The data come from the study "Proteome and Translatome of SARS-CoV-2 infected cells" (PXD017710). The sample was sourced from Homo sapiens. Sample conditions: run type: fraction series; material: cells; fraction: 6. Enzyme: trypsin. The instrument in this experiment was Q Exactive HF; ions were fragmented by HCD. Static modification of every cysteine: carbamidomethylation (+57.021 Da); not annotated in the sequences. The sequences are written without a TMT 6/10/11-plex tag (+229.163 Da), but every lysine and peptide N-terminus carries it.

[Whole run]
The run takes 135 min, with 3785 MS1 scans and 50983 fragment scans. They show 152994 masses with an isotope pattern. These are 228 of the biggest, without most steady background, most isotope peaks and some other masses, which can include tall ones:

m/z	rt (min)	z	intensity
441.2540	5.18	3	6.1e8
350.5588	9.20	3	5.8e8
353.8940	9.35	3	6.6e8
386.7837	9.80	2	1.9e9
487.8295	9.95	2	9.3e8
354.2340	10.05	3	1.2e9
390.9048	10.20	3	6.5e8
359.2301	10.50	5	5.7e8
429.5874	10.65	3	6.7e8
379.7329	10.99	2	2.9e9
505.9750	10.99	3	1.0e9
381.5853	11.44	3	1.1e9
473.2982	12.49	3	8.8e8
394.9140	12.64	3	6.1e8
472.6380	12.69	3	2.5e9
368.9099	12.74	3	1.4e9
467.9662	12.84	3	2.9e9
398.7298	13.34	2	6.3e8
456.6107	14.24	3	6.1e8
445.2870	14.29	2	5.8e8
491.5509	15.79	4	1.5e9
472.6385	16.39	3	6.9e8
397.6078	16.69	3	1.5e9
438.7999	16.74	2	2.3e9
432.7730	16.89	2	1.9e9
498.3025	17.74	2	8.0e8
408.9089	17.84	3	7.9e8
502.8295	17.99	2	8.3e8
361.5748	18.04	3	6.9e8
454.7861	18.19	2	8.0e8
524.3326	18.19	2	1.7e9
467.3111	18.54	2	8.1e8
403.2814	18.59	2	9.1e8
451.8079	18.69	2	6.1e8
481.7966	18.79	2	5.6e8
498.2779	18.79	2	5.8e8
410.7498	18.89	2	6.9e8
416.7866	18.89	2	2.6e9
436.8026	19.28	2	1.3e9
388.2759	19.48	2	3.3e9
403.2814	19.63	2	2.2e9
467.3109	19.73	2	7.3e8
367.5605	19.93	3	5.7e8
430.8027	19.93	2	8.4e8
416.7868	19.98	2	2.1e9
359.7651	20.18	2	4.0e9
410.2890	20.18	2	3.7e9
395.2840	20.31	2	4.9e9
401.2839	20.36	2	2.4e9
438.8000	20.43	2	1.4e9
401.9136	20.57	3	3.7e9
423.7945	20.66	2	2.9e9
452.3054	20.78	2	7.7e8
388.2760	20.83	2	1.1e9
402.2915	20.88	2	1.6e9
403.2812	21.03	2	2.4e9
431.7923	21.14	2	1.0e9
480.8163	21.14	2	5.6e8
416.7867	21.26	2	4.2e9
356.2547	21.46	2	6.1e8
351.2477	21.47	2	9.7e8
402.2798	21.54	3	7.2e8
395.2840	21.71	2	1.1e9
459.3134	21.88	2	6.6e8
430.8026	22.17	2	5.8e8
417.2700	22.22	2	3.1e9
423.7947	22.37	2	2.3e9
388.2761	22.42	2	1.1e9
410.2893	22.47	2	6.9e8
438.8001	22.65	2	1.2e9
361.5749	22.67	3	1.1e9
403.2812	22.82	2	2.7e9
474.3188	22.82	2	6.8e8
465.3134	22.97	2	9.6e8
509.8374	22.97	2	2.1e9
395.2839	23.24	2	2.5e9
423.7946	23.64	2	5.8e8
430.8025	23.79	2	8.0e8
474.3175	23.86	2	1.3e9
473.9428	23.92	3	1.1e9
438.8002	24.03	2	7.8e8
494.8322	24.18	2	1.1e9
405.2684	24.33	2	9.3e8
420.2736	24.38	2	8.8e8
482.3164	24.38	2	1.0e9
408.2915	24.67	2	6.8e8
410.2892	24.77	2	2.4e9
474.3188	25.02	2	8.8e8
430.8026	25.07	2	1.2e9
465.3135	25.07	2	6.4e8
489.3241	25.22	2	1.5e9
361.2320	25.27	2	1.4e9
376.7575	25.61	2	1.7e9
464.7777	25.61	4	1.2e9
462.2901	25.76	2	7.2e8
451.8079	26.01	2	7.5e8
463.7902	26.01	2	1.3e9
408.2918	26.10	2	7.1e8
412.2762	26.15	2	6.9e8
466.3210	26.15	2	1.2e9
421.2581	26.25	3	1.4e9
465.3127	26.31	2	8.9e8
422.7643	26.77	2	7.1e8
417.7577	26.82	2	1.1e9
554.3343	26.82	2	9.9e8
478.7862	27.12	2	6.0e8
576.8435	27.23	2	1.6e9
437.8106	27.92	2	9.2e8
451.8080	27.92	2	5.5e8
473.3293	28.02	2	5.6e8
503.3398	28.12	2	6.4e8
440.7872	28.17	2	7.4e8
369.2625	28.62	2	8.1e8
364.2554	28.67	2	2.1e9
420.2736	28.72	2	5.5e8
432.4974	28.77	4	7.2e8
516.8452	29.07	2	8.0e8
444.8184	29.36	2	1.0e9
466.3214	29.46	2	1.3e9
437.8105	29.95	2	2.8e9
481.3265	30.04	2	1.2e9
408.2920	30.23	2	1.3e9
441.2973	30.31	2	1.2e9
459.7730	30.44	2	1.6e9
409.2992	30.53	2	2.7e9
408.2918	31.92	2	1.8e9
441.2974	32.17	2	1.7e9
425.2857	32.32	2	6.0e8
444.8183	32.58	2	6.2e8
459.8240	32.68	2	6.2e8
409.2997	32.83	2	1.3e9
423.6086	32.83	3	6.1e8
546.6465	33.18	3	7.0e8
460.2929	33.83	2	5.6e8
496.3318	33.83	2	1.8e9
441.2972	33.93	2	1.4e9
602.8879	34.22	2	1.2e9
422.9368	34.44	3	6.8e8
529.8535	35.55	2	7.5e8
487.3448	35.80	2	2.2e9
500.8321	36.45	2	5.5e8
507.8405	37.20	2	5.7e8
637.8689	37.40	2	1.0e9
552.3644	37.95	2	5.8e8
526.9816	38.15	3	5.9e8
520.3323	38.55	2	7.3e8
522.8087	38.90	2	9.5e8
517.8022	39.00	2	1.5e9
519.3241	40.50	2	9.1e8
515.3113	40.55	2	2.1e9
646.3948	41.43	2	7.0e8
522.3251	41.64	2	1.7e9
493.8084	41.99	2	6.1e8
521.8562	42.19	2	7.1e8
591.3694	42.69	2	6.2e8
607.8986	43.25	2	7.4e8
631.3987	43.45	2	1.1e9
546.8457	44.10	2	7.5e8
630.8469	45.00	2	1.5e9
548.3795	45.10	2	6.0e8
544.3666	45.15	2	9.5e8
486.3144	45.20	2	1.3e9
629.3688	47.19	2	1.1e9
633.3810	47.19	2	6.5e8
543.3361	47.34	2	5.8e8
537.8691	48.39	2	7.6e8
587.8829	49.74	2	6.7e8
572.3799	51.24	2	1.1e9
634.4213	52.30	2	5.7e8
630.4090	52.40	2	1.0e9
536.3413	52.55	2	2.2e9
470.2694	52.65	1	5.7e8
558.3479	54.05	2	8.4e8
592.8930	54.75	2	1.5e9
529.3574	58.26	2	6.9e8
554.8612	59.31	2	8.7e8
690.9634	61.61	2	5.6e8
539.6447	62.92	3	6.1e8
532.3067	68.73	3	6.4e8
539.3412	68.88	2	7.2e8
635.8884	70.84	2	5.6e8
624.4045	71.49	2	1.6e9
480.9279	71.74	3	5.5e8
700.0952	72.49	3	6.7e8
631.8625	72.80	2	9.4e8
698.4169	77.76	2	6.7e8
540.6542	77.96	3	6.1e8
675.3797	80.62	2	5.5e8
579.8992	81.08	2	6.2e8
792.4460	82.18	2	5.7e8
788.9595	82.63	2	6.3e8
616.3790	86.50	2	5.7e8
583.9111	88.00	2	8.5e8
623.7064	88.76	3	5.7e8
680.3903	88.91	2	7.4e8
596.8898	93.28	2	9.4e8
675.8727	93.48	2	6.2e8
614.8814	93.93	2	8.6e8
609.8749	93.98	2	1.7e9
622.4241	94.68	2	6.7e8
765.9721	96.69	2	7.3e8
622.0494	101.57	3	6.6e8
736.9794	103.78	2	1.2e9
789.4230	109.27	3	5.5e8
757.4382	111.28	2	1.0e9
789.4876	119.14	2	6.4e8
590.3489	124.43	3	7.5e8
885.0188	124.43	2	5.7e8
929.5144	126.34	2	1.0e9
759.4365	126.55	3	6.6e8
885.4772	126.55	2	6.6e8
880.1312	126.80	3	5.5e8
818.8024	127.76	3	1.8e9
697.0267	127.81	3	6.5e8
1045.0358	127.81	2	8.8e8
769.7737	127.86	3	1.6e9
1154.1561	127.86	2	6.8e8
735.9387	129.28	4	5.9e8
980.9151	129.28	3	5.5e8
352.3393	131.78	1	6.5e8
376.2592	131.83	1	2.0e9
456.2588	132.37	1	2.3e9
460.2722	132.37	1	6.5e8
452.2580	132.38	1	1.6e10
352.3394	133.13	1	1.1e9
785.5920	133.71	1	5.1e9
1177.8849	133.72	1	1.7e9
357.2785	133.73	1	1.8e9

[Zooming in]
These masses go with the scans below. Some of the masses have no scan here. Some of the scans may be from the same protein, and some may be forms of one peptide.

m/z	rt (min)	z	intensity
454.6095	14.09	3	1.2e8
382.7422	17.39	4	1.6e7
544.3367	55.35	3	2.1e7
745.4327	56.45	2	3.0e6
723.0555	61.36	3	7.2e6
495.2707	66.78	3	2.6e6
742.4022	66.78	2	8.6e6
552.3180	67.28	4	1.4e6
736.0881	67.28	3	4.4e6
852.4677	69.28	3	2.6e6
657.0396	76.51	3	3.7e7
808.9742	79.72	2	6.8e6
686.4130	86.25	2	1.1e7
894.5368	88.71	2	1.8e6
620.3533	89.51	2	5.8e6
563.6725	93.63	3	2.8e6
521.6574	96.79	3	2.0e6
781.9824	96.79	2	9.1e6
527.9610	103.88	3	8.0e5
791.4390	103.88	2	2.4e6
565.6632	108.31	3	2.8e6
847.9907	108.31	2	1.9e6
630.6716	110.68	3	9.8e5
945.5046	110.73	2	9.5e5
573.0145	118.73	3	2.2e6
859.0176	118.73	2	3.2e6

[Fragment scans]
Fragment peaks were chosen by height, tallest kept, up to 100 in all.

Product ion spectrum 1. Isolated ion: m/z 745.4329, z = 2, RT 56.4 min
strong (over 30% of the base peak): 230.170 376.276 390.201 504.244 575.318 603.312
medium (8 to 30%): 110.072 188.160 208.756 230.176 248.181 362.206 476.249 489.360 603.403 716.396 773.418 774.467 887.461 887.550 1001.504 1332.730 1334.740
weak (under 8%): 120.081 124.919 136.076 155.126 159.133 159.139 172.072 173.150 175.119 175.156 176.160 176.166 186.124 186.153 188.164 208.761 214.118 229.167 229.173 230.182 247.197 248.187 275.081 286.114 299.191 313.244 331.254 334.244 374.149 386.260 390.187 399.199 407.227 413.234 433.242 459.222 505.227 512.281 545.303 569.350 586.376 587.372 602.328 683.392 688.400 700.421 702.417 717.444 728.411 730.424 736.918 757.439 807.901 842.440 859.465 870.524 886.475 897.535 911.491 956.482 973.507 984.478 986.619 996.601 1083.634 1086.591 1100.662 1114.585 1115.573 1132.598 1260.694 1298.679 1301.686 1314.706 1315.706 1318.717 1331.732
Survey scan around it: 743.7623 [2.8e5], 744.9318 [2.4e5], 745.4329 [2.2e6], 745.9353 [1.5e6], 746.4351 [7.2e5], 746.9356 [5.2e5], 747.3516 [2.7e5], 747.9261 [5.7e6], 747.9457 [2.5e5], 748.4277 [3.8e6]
What each peak is: {"y1 +K": 376.28, "y2 +L": 489.36, "y3 +N": 603.40, "y4 +N": 717.44, "y5 +G": 774.47, "y6 +L": 887.55, "y7 +V": 986.62, "y8 +N": 1100.66, "b1 +C": 390.20, "b2 +N": 504.24, "b3 +V": 603.31, "b4 +L": 716.40, "b5 +G": 773.42, "b6 +N": 887.46, "b7 +N": 1001.50, "b8 +L": 1114.59, "y3-NH3": 586.38, "y4-NH3": 700.42, "y5-NH3": 757.44, "y6-NH3": 870.52, "y8-NH3": 1083.63, "b7-NH3": 984.48, "a1": 362.21, "a2": 476.25, "a3": 575.32, "a4": 688.40, "a6": 859.47, "a7": 973.51, "a8": 1086.59, "precursor-NH3++": 736.92, "internal-GN": 172.07, "internal-NV-CO": 186.12, "internal-NV": 214.12, "internal-GNN": 286.11, "internal-LGNN": 399.20, "whole tag": 230.17}
First choice: CNVLGNNLK
Confidence: 0.99
Protein: Dystonin (DST, Q03001)

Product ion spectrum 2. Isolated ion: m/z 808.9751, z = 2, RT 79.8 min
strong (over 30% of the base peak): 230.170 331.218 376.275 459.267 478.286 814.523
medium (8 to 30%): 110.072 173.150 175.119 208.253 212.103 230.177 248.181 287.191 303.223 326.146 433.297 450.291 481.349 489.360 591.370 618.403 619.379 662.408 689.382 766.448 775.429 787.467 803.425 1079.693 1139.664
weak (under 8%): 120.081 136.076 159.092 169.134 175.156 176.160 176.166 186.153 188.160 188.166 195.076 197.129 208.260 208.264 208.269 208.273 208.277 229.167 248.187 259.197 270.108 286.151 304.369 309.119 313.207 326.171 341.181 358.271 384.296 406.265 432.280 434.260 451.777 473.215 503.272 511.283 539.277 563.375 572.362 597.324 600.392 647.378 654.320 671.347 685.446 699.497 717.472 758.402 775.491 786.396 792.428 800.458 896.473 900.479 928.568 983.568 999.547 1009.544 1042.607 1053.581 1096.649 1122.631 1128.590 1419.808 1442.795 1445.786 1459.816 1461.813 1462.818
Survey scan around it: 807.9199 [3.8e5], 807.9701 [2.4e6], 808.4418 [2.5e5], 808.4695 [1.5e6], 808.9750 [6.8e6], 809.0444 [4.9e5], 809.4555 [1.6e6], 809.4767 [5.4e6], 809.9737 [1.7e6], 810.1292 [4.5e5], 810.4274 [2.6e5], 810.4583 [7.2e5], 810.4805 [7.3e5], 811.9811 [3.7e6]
What each peak is: {"y1 +K": 376.28, "y2 +L": 489.36, "y3 +E": 618.40, "y4 +V": 717.47, "y5 +P": 814.52, "y6 +N": 928.57, "y7 +N": 1042.61, "y8 +P": 1139.66, "b1 +T": 331.22, "b2 +F": 478.29, "b4 +PN": 689.38, "b5 +N": 803.43, "b6 +P": 900.48, "b7 +V": 999.55, "b8 +E": 1128.59, "y3-H2O": 600.39, "y8-NH3": 1122.63, "b5-NH3": 786.40, "a1": 303.22, "a2": 450.29, "a5": 775.43, "precursor-NH3++": 800.46, "internal-PNN": 326.15, "internal-PVE": 326.17, "internal-FPNN": 473.22, "imm. F": 120.08, "whole tag": 230.17}
First choice: TFPNNPVELK
Confidence: 0.99
Protein: Dystonin (DST, Q03001)

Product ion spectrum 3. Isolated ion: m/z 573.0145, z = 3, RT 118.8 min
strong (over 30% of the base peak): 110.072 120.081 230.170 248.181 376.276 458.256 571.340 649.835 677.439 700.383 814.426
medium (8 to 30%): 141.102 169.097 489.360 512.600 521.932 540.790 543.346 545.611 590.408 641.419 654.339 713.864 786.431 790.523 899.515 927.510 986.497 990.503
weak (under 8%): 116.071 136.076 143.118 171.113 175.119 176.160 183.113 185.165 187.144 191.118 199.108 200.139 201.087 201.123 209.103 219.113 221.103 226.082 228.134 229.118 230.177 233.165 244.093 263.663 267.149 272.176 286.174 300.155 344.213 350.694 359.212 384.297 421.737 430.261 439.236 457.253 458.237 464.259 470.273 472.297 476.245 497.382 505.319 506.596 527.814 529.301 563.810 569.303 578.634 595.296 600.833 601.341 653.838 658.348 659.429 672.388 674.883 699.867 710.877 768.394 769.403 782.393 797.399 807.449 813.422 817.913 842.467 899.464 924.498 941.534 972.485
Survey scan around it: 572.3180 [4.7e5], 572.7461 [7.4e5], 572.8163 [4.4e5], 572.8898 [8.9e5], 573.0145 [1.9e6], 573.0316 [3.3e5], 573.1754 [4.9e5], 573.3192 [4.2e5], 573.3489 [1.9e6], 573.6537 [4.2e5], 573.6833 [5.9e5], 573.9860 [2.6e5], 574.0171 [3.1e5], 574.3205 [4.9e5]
What each peak is: {"y1 +K": 376.28, "y2 +L": 489.36, "y3 +T": 590.41, "y4 +S": 677.44, "y5 +I": 790.52, "b1 +N": 344.21, "b2 +N": 458.26, "b3 +I": 571.34, "b4 +E": 700.38, "b5 +N": 814.43, "b6 +L": 927.51, "y4-H2O": 659.43, "b5-NH3": 797.40, "a2": 430.26, "a3": 543.35, "a4": 672.39, "a5": 786.43, "a6": 899.52, "internal-IS-H2O": 183.11, "internal-NI-CO": 200.14, "internal-IS": 201.12, "internal-EN-H2O": 226.08, "internal-NI": 228.13, "internal-EN": 244.09, "whole tag": 230.17}
First choice: NNIENLISTLK
Confidence: 0.99
Protein: Dystonin (DST, Q03001)

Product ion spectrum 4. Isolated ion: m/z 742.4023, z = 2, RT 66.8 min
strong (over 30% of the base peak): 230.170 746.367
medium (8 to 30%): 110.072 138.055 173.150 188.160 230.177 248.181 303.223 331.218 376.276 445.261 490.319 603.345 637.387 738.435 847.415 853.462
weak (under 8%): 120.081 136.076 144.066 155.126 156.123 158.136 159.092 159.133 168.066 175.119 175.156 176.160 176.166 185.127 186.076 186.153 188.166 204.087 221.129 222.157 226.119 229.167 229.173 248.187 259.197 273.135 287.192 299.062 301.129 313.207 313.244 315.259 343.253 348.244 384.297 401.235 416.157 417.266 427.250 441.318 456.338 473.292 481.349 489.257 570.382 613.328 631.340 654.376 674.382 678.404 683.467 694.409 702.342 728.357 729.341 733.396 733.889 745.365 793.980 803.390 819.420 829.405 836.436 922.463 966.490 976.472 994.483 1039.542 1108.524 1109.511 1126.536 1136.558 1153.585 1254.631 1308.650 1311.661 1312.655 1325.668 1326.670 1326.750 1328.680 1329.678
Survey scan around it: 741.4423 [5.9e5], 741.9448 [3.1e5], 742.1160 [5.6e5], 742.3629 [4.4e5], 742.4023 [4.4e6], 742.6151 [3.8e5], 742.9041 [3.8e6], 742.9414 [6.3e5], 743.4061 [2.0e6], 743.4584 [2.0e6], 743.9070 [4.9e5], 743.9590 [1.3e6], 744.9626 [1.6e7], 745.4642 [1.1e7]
What each peak is: {"y1 +K": 376.28, "y2 +N": 490.32, "y3 +F": 637.39, "y4 +T": 738.44, "y5 +D": 853.46, "y6 +W": 1039.54, "y7 +N": 1153.59, "b1 +T": 331.22, "b2 +N": 445.26, "b3 +W": 631.34, "b4 +D": 746.37, "b5 +T": 847.42, "b6 +F": 994.48, "b7 +N": 1108.52, "y2-NH3": 473.29, "y5-NH3": 836.44, "y7-NH3": 1136.56, "b2-H2O": 427.25, "b3-H2O": 613.33, "b4-H2O": 728.36, "b4-NH3": 729.34, "b5-H2O": 829.41, "b6-H2O": 976.47, "a1": 303.22, "a2": 417.27, "a3": 603.35, "a5": 819.42, "a6": 966.49, "precursor-H2O++": 733.40, "precursor-NH3++": 733.89, "internal-NW-CO": 273.14, "internal-NW": 301.13, "internal-NWD": 416.16, "imm. F": 120.08, "imm. W": 159.09, "whole tag": 230.17}
First choice: TNWDTFNK
Confidence: 0.99
Protein: Dystonin (DST, Q03001)

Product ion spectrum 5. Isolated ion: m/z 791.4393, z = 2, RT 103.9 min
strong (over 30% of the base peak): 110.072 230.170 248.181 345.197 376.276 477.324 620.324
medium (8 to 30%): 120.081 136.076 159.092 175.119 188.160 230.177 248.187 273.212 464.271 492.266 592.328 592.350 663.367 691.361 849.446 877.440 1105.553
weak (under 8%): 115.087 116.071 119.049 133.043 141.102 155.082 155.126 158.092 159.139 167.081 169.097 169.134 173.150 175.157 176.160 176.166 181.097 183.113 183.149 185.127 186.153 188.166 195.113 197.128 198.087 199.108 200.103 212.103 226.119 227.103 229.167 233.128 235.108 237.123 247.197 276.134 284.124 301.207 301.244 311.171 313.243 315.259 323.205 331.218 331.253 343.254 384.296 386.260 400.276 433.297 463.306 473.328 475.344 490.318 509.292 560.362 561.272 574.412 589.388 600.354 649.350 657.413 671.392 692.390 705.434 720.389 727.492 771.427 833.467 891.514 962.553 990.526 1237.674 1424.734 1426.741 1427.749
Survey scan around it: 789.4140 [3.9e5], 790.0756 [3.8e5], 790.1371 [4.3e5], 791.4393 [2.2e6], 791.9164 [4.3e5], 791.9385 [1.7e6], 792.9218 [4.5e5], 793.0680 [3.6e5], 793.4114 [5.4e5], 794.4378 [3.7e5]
What each peak is: {"y1 +K": 376.28, "y2 +T": 477.32, "y3 +D": 592.35, "y4 +L": 705.43, "y5 +W": 891.51, "y6 +A": 962.55, "y8 +FQ": 1237.67, "b1 +D": 345.20, "b2 +F": 492.27, "b3 +Q": 620.32, "b4 +A": 691.36, "b5 +W": 877.44, "b6 +L": 990.53, "b7 +D": 1105.55, "a2": 464.27, "a3": 592.33, "a4": 663.37, "a5": 849.45, "imm. F": 120.08, "imm. W": 159.09, "whole tag": 230.17}
First choice: DFQAWLDTK
Confidence: 0.99
Protein: Dystonin (DST, Q03001)

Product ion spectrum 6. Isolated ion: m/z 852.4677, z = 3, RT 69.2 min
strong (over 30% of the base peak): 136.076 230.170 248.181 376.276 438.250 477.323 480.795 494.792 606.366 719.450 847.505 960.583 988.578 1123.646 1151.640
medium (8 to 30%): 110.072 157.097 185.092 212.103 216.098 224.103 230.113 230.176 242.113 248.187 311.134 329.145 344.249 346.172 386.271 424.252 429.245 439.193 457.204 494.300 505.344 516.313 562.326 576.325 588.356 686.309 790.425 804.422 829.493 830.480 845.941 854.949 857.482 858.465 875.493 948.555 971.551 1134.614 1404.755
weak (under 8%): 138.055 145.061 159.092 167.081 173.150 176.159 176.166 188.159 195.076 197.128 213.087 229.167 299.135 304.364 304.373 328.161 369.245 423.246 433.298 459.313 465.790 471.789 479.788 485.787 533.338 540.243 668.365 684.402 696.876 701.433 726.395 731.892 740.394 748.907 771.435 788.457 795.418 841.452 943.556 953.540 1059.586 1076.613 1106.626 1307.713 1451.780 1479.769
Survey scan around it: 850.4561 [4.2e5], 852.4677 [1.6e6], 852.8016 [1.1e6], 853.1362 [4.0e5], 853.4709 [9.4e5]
What each peak is: {"y1 +K": 376.28, "y2 +T": 477.32, "y3 +E": 606.37, "y4 +I": 719.45, "y5 +Q": 847.51, "y6 +T": 948.56, "y7 +Q": 1076.61, "y11": 1404.76, "b1 +R": 386.27, "b2 +F": 533.34, "b4 +PA": 701.43, "b5 +S": 788.46, "b6 +S": 875.49, "b6++": 438.25, "b7 +L": 988.58, "b7++": 494.79, "b8 +Y": 1151.64, "b8++": 576.33, "b10++ +PS": 668.37, "b11++ +G": 696.88, "b12 +S": 1479.77, "b12++": 740.39, "b13++ +Q": 804.42, "b14++ +T": 854.95, "y2-H2O": 459.31, "y3-H2O": 588.36, "y5-H2O": 829.49, "y5-NH3": 830.48, "y7-NH3": 1059.59, "b2-NH3": 516.31, "b4-NH3": 684.40, "b5-NH3": 771.44, "b6-H2O": 857.48, "b6-NH3": 858.47, "b6-H2O++": 429.25, "b7-NH3": 971.55, "b7-H2O++": 485.79, "b8-NH3": 1134.61, "b13-H2O++": 795.42, "b14-H2O++": 845.94, "a2": 505.34, "a7": 960.58, "a8": 1123.65, "a12": 1451.78, "internal-SG": 145.06, "internal-PS-CO": 157.10, "internal-PS-H2O": 167.08, "internal-PS": 185.09, "internal-QT-H2O": 212.10, "internal-SQ": 216.10, "internal-PSG-H2O": 224.10, "internal-QT": 230.11, "internal-PSG": 242.11, "internal-PSGS": 329.15, "internal-PSGSQ": 457.20, "imm. Y": 136.08, "whole tag": 230.17}
First choice: RFPASSLYPSGSQTQIETK
Confidence: 0.99
Protein: Dystonin (DST, Q03001)

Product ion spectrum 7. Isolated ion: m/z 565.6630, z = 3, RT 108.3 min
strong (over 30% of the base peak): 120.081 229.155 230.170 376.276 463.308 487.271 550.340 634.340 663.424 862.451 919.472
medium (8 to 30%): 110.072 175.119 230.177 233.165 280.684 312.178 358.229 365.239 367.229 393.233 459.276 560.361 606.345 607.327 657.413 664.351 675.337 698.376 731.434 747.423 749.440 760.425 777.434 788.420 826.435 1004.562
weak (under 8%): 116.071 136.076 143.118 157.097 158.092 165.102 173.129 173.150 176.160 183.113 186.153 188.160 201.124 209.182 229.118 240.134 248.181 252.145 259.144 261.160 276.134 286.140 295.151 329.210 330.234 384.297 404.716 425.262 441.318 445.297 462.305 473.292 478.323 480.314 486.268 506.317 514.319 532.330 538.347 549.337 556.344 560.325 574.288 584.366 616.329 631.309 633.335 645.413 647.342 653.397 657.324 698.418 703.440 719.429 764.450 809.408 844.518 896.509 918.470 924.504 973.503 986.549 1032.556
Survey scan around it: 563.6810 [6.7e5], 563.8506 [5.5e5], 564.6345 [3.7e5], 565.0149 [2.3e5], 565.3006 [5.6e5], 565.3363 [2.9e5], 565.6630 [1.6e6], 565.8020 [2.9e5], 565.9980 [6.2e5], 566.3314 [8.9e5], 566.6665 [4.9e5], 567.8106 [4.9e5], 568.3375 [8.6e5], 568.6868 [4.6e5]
What each peak is: {"y1 +K": 376.28, "y2 +S": 463.31, "y3 +S": 550.34, "y4 +L": 663.42, "b1 +Q": 358.23, "b2 +E": 487.27, "b3 +F": 634.34, "b4 +I": 747.42, "b5 +D": 862.45, "b6 +G": 919.47, "b7 +I": 1032.56, "y2-H2O": 445.30, "y3-H2O": 532.33, "y4-H2O": 645.41, "b3-H2O": 616.33, "a1": 330.23, "a2": 459.28, "a3": 606.35, "a4": 719.43, "a7": 1004.56, "internal-LS-CO": 173.13, "internal-LS-H2O": 183.11, "internal-LS": 201.12, "internal-ID": 229.12, "internal-FI-CO": 233.17, "internal-FI": 261.16, "internal-IDG": 286.14, "imm. F": 120.08, "whole tag": 230.17}
First choice: QEFIDGILSSK
Confidence: 0.99
Protein: Dystonin (DST, Q03001)

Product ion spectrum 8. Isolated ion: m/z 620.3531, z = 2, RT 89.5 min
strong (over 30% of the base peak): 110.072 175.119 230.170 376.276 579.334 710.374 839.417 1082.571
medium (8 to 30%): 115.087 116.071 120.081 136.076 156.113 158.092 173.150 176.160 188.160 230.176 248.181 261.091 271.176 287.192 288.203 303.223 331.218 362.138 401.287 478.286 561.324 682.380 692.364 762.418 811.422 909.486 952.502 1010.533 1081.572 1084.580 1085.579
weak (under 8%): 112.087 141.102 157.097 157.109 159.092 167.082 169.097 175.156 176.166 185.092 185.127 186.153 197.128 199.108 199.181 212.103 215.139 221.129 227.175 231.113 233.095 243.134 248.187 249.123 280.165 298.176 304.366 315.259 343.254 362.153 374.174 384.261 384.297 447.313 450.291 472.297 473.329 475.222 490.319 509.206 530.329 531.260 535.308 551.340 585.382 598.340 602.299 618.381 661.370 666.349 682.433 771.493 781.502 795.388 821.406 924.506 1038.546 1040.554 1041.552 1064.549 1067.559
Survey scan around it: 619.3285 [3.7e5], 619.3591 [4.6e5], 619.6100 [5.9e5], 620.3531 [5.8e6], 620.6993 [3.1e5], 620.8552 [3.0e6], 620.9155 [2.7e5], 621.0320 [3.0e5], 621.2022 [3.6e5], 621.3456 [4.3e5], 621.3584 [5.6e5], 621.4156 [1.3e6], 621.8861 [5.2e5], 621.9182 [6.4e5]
What each peak is: {"y1 +R": 175.12, "y2 +L": 288.20, "y3 +I": 401.29, "y4 +E": 530.33, "y5 +M": 661.37, "y6 +T": 762.42, "y7 +F": 909.49, "b1 +T": 331.22, "b2 +F": 478.29, "b3 +T": 579.33, "b4 +M": 710.37, "b5 +E": 839.42, "b6 +I": 952.50, "y1-H2O": 157.11, "y1-NH3": 158.09, "y2-NH3": 271.18, "y3-NH3": 384.26, "b3-H2O": 561.32, "b4-H2O": 692.36, "b5-H2O": 821.41, "a1": 303.22, "a2": 450.29, "a3": 551.34, "a4": 682.38, "a5": 811.42, "a6": 924.51, "internal-TME": 362.14, "internal-MEI": 374.17, "internal-TMEI": 475.22, "internal-FTME": 509.21, "imm. R-NH3": 112.09, "imm. F": 120.08, "whole tag": 230.17}
First choice: TFTMEILR
Confidence: 0.99
Protein: Dystonin (DST, Q03001)

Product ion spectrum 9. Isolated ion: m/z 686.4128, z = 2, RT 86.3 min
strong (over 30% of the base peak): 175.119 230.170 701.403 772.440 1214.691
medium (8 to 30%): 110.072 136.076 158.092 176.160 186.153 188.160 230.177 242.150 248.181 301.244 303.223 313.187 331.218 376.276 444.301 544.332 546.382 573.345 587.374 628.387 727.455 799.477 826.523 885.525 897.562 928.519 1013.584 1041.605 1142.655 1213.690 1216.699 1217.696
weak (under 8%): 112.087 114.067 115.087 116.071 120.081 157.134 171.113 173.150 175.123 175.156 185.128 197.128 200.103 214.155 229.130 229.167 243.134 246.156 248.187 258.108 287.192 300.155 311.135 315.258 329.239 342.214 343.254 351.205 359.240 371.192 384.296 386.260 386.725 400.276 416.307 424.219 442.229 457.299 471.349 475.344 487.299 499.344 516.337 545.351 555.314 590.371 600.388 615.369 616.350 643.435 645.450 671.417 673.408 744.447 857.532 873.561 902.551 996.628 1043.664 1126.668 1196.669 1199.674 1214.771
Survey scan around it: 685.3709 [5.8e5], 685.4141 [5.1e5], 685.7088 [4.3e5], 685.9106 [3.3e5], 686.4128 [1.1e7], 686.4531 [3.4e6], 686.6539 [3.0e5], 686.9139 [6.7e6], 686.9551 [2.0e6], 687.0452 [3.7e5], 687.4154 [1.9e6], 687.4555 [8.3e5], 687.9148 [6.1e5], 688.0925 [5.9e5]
What each peak is: {"y1 +R": 175.12, "y2 +A": 246.16, "y3 +L": 359.24, "y4 +Q": 487.30, "y5 +L": 600.39, "y6 +A": 671.42, "y7 +Q": 799.48, "y8 +E": 928.52, "y9 +L": 1041.61, "b1 +T": 331.22, "b2 +L": 444.30, "b3 +E": 573.35, "b4 +Q": 701.40, "b5 +A": 772.44, "b6 +L": 885.53, "b7 +Q": 1013.58, "b8 +L": 1126.67, "y1-NH3": 158.09, "y2-NH3": 229.13, "y3-NH3": 342.21, "a1": 303.22, "a2": 416.31, "a3": 545.35, "a4": 673.41, "a5": 744.45, "a6": 857.53, "internal-QAL": 313.19, "internal-LEQ": 371.19, "internal-LEQA": 442.23, "imm. R-NH3": 112.09, "whole tag": 230.17}
First choice: TLEQALQLAR
Confidence: 0.99
Protein: Dystonin (DST, Q03001)

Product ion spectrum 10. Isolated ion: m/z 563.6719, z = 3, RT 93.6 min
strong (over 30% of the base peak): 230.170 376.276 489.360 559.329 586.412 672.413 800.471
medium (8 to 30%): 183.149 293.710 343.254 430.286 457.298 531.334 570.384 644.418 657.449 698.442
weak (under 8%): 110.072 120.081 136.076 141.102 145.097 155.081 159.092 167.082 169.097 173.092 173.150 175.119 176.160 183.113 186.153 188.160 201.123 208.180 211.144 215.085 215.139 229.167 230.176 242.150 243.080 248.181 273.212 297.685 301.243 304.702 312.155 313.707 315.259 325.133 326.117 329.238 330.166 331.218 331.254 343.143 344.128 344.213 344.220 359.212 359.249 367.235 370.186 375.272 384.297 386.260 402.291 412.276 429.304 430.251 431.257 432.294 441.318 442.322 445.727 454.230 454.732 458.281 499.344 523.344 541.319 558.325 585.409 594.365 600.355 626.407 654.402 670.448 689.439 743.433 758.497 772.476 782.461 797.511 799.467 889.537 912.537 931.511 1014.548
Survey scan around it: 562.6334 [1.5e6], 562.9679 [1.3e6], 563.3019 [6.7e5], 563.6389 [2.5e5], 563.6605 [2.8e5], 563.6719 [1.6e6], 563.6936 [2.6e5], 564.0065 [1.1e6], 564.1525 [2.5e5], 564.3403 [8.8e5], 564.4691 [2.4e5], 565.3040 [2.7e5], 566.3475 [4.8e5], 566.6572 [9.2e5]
What each peak is: {"y1 +K": 376.28, "y2 +L": 489.36, "y3 +P": 586.41, "y3++": 293.71, "y4 +A": 657.45, "y5 +T": 758.50, "y6 +M": 889.54, "b1 +I": 343.25, "b2 +S": 430.29, "b3 +E": 559.33, "b4 +I": 672.41, "b5 +Q": 800.47, "b6 +M": 931.51, "y1-NH3": 359.25, "b2-H2O": 412.28, "b3-H2O": 541.32, "b4-H2O": 654.40, "b5-H2O": 782.46, "b7-H2O": 1014.55, "a1": 315.26, "a2": 402.29, "a3": 531.33, "a4": 644.42, "a5": 772.48, "internal-AP-CO": 141.10, "internal-TA-CO": 145.10, "internal-TA-H2O": 155.08, "internal-AP": 169.10, "internal-TA": 173.09, "internal-PL-CO": 183.15, "internal-PL": 211.14, "internal-IQ": 242.15, "internal-SEI-H2O": 312.16, "internal-SEI": 330.17, "whole tag": 230.17}
First choice: ISEIQMTAPLK
Confidence: 0.99
Protein: Dystonin (DST, Q03001)

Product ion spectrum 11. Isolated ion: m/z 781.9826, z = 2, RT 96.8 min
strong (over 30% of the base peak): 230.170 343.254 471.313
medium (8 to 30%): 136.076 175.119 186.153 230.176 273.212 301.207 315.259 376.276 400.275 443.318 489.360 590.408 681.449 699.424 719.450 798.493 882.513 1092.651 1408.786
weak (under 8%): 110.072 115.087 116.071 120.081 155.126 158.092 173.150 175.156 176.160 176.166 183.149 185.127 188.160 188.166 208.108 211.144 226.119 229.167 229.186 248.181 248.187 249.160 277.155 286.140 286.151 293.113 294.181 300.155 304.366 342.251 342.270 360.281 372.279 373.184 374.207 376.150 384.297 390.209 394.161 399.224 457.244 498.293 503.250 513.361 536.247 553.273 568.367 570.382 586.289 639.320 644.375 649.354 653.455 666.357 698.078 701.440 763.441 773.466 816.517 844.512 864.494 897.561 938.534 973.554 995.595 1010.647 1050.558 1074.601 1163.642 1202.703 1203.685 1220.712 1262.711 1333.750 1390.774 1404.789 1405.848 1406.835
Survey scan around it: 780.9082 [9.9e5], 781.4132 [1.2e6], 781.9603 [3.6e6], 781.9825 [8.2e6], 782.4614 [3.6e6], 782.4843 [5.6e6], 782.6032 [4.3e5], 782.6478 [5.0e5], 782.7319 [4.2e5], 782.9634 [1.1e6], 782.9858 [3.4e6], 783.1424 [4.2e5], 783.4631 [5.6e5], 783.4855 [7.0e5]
What each peak is: {"y1 +K": 376.28, "y2 +L": 489.36, "y3 +T": 590.41, "y4 +E": 719.45, "y5 +Y": 882.51, "y6 +L": 995.60, "y7 +P": 1092.65, "y8 +Q": 1220.71, "b1 +L": 343.25, "b2 +Q": 471.31, "b3 +P": 568.37, "b4 +L": 681.45, "b5 +Y": 844.51, "b6 +E": 973.55, "b7 +T": 1074.60, "y4-H2O": 701.44, "y5-H2O": 864.49, "y8-H2O": 1202.70, "y8-NH3": 1203.69, "a1": 315.26, "a2": 443.32, "a4": 653.46, "a5": 816.52, "precursor-NH3++": 773.47, "internal-PL-CO": 183.15, "internal-PL": 211.14, "internal-QP": 226.12, "internal-LY-CO": 249.16, "internal-LY": 277.16, "internal-YE": 293.11, "internal-PLY": 374.21, "internal-YET-H2O": 376.15, "internal-YET": 394.16, "internal-PLYE": 503.25, "imm. Y": 136.08, "whole tag": 230.17}
First choice: LQPLYETLK
Confidence: 0.99
Protein: Dystonin (DST, Q03001)

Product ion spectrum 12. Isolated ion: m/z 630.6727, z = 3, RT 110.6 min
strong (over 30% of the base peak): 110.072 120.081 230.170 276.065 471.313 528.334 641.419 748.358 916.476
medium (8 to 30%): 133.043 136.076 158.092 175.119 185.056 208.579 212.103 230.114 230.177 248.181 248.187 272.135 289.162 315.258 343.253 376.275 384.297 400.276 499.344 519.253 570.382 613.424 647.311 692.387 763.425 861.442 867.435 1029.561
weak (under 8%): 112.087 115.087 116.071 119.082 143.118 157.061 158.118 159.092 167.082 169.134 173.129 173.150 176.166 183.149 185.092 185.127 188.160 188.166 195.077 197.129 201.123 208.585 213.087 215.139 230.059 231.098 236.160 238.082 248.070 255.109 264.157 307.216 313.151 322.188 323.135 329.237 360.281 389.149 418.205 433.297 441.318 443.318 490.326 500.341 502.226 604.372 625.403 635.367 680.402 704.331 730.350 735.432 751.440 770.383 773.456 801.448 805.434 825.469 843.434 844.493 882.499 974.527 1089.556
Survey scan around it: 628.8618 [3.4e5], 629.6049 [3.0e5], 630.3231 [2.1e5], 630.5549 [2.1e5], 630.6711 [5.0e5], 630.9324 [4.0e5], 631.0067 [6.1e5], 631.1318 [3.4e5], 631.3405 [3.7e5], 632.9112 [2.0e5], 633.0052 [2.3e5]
What each peak is: {"y1 +R": 175.12, "y2 +N": 289.16, "y3 +E": 418.21, "y4 +T": 519.25, "y5 +Q": 647.31, "y6 +T": 748.36, "y7 +L": 861.44, "y8 +L": 974.53, "y9 +D": 1089.56, "b1 +L": 343.25, "b2 +Q": 471.31, "b3 +G": 528.33, "b4 +I": 641.42, "b5 +C": 801.45, "b6 +D": 916.48, "b7 +L": 1029.56, "y1-NH3": 158.09, "y2-NH3": 272.14, "y4-NH3": 502.23, "y6-H2O": 730.35, "y7-H2O": 843.43, "a1": 315.26, "a2": 443.32, "a3": 500.34, "a4": 613.42, "a5": 773.46, "internal-LT-H2O": 197.13, "internal-TQ-H2O": 212.10, "internal-TE-H2O": 213.09, "internal-LT": 215.14, "internal-TQ": 230.11, "internal-TE": 231.10, "internal-CD-CO": 248.07, "internal-CD": 276.07, "internal-ICD": 389.15, "imm. R-NH3": 112.09, "imm. C(cam)": 133.04, "whole tag": 230.17}
First choice: LQGICDLLTQTENR
Confidence: 0.99
Protein: Dystonin (DST, Q03001)

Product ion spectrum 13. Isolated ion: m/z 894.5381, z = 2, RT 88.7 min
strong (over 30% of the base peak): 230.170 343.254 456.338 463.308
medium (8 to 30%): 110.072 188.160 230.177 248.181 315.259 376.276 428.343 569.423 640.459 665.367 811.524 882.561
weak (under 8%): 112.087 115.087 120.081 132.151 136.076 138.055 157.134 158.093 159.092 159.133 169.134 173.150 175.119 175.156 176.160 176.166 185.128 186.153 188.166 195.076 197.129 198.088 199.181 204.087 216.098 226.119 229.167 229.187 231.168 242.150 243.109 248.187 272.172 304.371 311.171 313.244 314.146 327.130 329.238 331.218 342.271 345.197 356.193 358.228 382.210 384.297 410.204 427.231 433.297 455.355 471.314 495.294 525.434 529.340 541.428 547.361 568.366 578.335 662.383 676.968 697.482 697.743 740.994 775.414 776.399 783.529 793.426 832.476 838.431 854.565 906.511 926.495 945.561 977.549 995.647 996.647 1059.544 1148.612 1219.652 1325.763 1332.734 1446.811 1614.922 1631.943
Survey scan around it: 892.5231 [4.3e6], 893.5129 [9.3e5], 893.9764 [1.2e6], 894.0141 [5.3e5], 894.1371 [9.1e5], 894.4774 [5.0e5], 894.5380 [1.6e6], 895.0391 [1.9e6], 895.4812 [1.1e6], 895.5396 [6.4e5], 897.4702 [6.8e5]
What each peak is: {"y1 +K": 376.28, "y2 +S": 463.31, "y3 +D": 578.34, "y4 +S": 665.37, "y5 +Q": 793.43, "y6 +L": 906.51, "y7 +A": 977.55, "y9 +GN": 1148.61, "y10 +A": 1219.65, "y11 +L": 1332.73, "b1 +L": 343.25, "b2 +I": 456.34, "b3 +L": 569.42, "b4 +A": 640.46, "b5 +G": 697.48, "b6 +N": 811.52, "b7 +A": 882.56, "b8 +L": 995.65, "b11 +QSD": 1325.76, "y5-H2O": 775.41, "y5-NH3": 776.40, "a1": 315.26, "a2": 428.34, "a3": 541.43, "a6": 783.53, "a7": 854.57, "internal-LA-CO": 157.13, "internal-LA": 185.13, "internal-QS-H2O": 198.09, "internal-QS": 216.10, "internal-LQ": 242.15, "internal-AGN": 243.11, "internal-AGNA": 314.15, "internal-LAGN": 356.19, "internal-NALQ": 427.23, "whole tag": 230.17, "b8 isotope": 996.65}
First choice: LILAGNALQSDSK
Confidence: 0.99
Protein: Dystonin (DST, Q03001)

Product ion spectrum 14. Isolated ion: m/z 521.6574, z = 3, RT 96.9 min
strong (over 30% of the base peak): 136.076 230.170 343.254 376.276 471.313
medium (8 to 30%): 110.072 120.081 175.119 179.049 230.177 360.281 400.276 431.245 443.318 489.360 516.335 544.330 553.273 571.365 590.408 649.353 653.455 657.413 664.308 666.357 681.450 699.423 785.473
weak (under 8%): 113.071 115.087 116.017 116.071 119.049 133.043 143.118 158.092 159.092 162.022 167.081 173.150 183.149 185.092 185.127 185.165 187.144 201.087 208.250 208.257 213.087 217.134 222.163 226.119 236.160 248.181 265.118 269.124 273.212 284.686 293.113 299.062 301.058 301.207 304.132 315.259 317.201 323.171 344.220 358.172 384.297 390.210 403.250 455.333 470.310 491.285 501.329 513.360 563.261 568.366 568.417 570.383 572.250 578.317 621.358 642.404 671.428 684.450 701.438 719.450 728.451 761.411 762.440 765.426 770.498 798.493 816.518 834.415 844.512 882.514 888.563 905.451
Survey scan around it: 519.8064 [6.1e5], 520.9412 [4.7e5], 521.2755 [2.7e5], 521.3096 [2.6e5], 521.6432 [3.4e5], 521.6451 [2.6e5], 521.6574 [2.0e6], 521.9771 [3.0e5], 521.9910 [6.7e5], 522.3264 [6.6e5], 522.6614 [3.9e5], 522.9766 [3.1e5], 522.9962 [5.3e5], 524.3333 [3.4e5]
Same neutral mass as scan 11, in a different charge state and at about the same time. Shared peaks include that scan's b3, b4, b5, y1, y2, y3, y4 and y5.
What each peak is: {"y1 +K": 376.28, "y2 +L": 489.36, "y3 +T": 590.41, "y4 +E": 719.45, "y5 +Y": 882.51, "b1 +L": 343.25, "b2 +Q": 471.31, "b3 +P": 568.37, "b4 +L": 681.45, "b5 +Y": 844.51, "y4-H2O": 701.44, "a1": 315.26, "a2": 443.32, "a4": 653.46, "a5": 816.52, "imm. Y": 136.08, "whole tag": 230.17}
First choice: LQPLYETLK
Confidence: 0.99
Protein: Dystonin (DST, Q03001)

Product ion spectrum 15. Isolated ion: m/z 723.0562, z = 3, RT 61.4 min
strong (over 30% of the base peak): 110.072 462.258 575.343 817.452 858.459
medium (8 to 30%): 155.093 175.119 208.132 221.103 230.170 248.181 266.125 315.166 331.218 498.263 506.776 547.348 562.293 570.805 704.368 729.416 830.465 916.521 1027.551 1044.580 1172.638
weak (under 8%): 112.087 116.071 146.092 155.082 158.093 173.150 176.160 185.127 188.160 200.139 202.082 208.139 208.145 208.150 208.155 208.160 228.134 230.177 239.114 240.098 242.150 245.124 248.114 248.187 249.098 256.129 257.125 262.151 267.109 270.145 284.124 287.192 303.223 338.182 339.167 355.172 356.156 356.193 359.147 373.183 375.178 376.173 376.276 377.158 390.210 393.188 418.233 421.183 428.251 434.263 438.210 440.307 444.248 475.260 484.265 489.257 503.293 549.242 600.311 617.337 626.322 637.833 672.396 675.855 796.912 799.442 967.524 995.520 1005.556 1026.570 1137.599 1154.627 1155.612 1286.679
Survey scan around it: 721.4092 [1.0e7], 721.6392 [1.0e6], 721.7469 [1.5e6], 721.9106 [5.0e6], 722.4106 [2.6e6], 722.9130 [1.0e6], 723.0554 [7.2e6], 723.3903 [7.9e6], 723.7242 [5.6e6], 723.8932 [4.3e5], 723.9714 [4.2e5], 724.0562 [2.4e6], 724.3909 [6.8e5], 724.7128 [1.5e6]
What each peak is: {"y1 +R": 175.12, "y2 +S": 262.15, "y3 +Q": 390.21, "y4 +L": 503.29, "y5 +N": 617.34, "y6 +S": 704.37, "y7 +L": 817.45, "y8 +V": 916.52, "y9 +Q": 1044.58, "y10 +Q": 1172.64, "y14++": 796.91, "b1 +T": 331.22, "b2 +M": 462.26, "b3 +L": 575.34, "b4 +P": 672.40, "b5 +G": 729.42, "b6 +E": 858.46, "b7 +H": 995.52, "b7++": 498.26, "b8++ +Q": 562.29, "b9++ +Q": 626.32, "b10++ +V": 675.86, "y1-NH3": 158.09, "y2-NH3": 245.12, "y3-NH3": 373.18, "y5-NH3": 600.31, "y7-H2O": 799.44, "y9-H2O": 1026.57, "y9-NH3": 1027.55, "y10-H2O": 1154.63, "y10-NH3": 1155.61, "b2-H2O": 444.25, "b7-H2O++": 489.26, "a1": 303.22, "a2": 434.26, "a3": 547.35, "a6": 830.47, "a7": 967.52, "internal-PG": 155.08, "internal-QV-CO": 200.14, "internal-SN": 202.08, "internal-QV": 228.13, "internal-EH-CO": 239.11, "internal-LQ": 242.15, "internal-EH-H2O": 249.10, "internal-QQ": 257.13, "internal-HQ": 266.13, "internal-EH": 267.11, "internal-PGE": 284.12, "internal-LSN": 315.17, "internal-QQV": 356.19, "internal-PGEH": 421.18, "internal-QVLS": 428.25, "internal-PGEHQ": 549.24, "imm. H": 110.07, "imm. R-NH3": 112.09, "whole tag": 230.17}
First choice: TMLPGEHQQVLSNLQSR
Confidence: 0.99
Protein: Dystonin (DST, Q03001)

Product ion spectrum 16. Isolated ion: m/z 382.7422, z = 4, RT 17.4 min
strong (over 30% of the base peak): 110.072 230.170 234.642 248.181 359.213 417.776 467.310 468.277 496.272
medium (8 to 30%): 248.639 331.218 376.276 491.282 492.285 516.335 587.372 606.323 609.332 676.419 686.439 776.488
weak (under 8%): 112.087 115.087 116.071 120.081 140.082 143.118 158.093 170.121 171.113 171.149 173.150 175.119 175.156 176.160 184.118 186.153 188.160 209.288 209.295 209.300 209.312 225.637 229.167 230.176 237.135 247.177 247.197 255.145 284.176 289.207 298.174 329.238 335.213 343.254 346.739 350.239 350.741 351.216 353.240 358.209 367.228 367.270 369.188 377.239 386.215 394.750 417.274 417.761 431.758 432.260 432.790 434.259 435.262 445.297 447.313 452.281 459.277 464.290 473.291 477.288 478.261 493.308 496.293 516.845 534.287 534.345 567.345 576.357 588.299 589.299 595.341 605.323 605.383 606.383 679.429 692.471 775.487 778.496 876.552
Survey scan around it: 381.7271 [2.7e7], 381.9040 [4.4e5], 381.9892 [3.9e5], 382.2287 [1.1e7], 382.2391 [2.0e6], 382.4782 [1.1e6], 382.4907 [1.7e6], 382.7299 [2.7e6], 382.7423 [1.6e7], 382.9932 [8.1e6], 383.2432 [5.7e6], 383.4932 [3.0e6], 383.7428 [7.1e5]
What each peak is: {"y1 +K": 376.28, "y2 +A": 447.31, "y4++ +EK": 467.31, "y5++ +V": 516.85, "b1 +E": 359.21, "b2 +H": 496.27, "b2++": 248.64, "b3 +V": 595.34, "b3++": 298.17, "b2-H2O": 478.26, "a1": 331.22, "a2": 468.28, "a3": 567.35, "imm. H": 110.07, "whole tag": 230.17}
First choice: EHVEKAK
Confidence: 0.60
Protein: Dystonin (DST, Q03001), if the peptide is right

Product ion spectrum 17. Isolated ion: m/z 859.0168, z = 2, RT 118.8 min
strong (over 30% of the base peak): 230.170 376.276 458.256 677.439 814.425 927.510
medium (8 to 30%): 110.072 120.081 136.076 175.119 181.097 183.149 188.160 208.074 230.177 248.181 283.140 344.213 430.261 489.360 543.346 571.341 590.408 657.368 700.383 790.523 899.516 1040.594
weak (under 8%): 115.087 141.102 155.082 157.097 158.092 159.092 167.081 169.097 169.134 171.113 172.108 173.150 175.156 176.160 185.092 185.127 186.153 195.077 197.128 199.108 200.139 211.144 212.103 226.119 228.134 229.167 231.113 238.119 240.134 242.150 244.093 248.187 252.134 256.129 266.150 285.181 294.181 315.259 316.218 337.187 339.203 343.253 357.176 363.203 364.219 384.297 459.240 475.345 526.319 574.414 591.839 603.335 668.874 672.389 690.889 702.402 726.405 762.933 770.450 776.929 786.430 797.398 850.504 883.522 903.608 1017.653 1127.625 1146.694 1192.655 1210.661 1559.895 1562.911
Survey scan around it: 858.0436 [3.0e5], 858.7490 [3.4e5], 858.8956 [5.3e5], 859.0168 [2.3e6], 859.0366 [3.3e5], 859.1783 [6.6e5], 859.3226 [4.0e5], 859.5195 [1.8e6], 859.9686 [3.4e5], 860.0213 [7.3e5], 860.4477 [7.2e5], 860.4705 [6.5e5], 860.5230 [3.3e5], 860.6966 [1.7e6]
Same neutral mass as scan 3, at another charge and at about the same time. Shared peaks include scan 3's b4, b5, b6, y1, y2, y3, y4 and y5.
What each peak is: {"y1 +K": 376.28, "y2 +L": 489.36, "y3 +T": 590.41, "y4 +S": 677.44, "y5 +I": 790.52, "y6 +L": 903.61, "y7 +N": 1017.65, "y8 +E": 1146.69, "b1 +N": 344.21, "b2 +N": 458.26, "b3 +I": 571.34, "b4 +E": 700.38, "b5 +N": 814.43, "b6 +L": 927.51, "b7 +I": 1040.59, "b8 +S": 1127.63, "b5-NH3": 797.40, "b9-H2O": 1210.66, "a1": 316.22, "a2": 430.26, "a3": 543.35, "a4": 672.39, "a5": 786.43, "a6": 899.52, "precursor-NH3++": 850.50, "internal-NI-CO": 200.14, "internal-NI": 228.13, "internal-EN": 244.09, "internal-NIE": 357.18, "whole tag": 230.17}
First choice: NNIENLISTLK
Confidence: 0.99
Protein: Dystonin (DST, Q03001)

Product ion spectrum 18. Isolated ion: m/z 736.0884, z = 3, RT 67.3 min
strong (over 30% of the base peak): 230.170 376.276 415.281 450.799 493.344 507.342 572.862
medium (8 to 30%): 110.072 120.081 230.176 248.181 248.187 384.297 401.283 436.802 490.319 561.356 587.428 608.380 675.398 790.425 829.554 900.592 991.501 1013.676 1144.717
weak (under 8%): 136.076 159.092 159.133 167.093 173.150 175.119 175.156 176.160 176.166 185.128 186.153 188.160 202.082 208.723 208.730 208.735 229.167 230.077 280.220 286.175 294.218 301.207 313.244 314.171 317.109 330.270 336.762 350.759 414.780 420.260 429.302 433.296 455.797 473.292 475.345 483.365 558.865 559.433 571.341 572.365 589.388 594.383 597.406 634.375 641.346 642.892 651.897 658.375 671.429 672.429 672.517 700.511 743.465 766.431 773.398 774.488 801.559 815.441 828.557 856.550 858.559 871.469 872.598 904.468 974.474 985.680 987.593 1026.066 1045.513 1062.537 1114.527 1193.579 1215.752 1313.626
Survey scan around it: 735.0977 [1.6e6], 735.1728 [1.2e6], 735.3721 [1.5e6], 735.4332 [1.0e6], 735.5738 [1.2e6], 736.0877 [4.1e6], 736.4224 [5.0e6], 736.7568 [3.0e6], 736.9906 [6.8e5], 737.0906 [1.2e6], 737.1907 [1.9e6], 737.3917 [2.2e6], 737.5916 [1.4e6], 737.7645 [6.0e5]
What each peak is: {"y1 +K": 376.28, "y2 +N": 490.32, "y3 +A": 561.36, "y4 +N": 675.40, "y5 +D": 790.43, "y6 +N": 904.47, "y7 +S": 991.50, "y8 +A": 1062.54, "y9 +M": 1193.58, "b1 +K": 587.43, "b1++": 294.22, "b2 +L": 700.51, "b2++": 350.76, "b3 +E": 829.55, "b3++": 415.28, "b4 +A": 900.59, "b4++": 450.80, "b5 +L": 1013.68, "b5++": 507.34, "b6 +M": 1144.72, "b6++": 572.86, "b7 +A": 1215.75, "b7++": 608.38, "b8++ +S": 651.90, "b10++ +ND": 766.43, "y2-NH3": 473.29, "y4-NH3": 658.38, "y5-NH3": 773.40, "y7-NH3": 974.47, "y8-NH3": 1045.51, "b8-H2O++": 642.89, "a1": 559.43, "a2": 672.52, "a3": 801.56, "a4": 872.60, "a5": 985.68, "internal-AL": 185.13, "internal-SN": 202.08, "internal-ND": 230.08, "internal-LEA": 314.17, "internal-SND": 317.11, "whole tag": 230.17}
First choice: KLEALMASNDNANK
Confidence: 0.99
Protein: Dystonin (DST, Q03001)

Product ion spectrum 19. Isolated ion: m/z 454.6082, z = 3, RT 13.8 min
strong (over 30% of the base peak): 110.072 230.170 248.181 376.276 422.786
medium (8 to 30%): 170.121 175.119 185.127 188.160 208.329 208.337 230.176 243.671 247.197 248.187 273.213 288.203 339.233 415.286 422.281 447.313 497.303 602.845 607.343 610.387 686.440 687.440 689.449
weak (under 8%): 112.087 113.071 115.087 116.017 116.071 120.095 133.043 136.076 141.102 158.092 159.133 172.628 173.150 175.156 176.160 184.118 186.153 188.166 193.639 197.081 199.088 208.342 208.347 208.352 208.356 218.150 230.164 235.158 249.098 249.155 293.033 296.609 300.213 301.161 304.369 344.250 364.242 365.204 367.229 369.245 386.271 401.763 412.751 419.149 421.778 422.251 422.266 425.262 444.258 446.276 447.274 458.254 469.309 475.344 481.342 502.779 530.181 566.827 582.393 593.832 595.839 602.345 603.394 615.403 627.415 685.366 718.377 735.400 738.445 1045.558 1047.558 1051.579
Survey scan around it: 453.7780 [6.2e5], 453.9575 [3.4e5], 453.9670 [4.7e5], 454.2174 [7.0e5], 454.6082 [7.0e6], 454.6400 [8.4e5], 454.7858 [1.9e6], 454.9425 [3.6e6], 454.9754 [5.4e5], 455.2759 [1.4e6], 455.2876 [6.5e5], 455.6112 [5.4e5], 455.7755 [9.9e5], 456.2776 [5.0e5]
What each peak is: {"y1 +K": 376.28, "y2 +A": 447.31, "y3 +C": 607.34, "y4 +Q": 735.40, "b1 +R": 386.27, "b1++": 193.64, "b3 +QL": 627.42, "b5++ +QC": 458.25, "y4-NH3": 718.38, "b2-NH3": 497.30, "b2-NH3++": 249.16, "b3-NH3": 610.39, "b4-NH3": 738.45, "imm. R-NH3": 112.09, "imm. C(cam)": 133.04, "whole tag": 230.17}
First choice: RQLQCAK
Confidence: 0.80
Protein: Dystonin (DST, Q03001), if the peptide is right

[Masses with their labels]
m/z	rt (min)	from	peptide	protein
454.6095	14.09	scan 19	RQLQCAK (uncertain)	DST, if the peptide is right
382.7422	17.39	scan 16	EHVEKAK (uncertain)	DST, if the peptide is right
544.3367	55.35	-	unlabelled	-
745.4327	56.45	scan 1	CNVLGNNLK	DST
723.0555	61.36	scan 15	TMLPGEHQQVLSNLQSR	DST
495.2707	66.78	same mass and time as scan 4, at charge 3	TNWDTFNK	DST
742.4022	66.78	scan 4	TNWDTFNK	DST
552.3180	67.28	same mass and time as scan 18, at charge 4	KLEALMASNDNANK	DST
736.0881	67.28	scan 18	KLEALMASNDNANK	DST
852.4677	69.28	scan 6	RFPASSLYPSGSQTQIETK	DST
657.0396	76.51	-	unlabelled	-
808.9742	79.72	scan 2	TFPNNPVELK	DST
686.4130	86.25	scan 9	TLEQALQLAR	DST
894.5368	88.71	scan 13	LILAGNALQSDSK	DST
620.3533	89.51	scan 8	TFTMEILR	DST
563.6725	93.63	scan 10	ISEIQMTAPLK	DST
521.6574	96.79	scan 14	LQPLYETLK	DST
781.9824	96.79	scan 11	LQPLYETLK	DST
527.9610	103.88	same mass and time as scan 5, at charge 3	DFQAWLDTK	DST
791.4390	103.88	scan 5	DFQAWLDTK	DST
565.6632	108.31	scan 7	QEFIDGILSSK	DST
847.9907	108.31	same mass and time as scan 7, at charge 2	QEFIDGILSSK	DST
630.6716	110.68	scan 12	LQGICDLLTQTENR	DST
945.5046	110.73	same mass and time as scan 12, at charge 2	LQGICDLLTQTENR	DST
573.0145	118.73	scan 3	NNIENLISTLK	DST
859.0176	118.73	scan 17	NNIENLISTLK	DST

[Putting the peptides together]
- Scans 1, 2, 3, 4, 5, 6, 7, 8, 9, 10, 11, 12, 13, 14, 15, 17 and 18: 15 peptides of Dystonin (DST, Q03001). These scans cover residues 298-307, 404-416, 660-670, 999-1015, 1206-1216, 3649-3662, 4032-4040, 4857-4865, 4934-4941, 5220-5233, 5713-5722, 5873-5880, 6098-6106, 7123-7141 and 7220-7230 of its 7570 residues. Scans 16 and 19 may belong here too.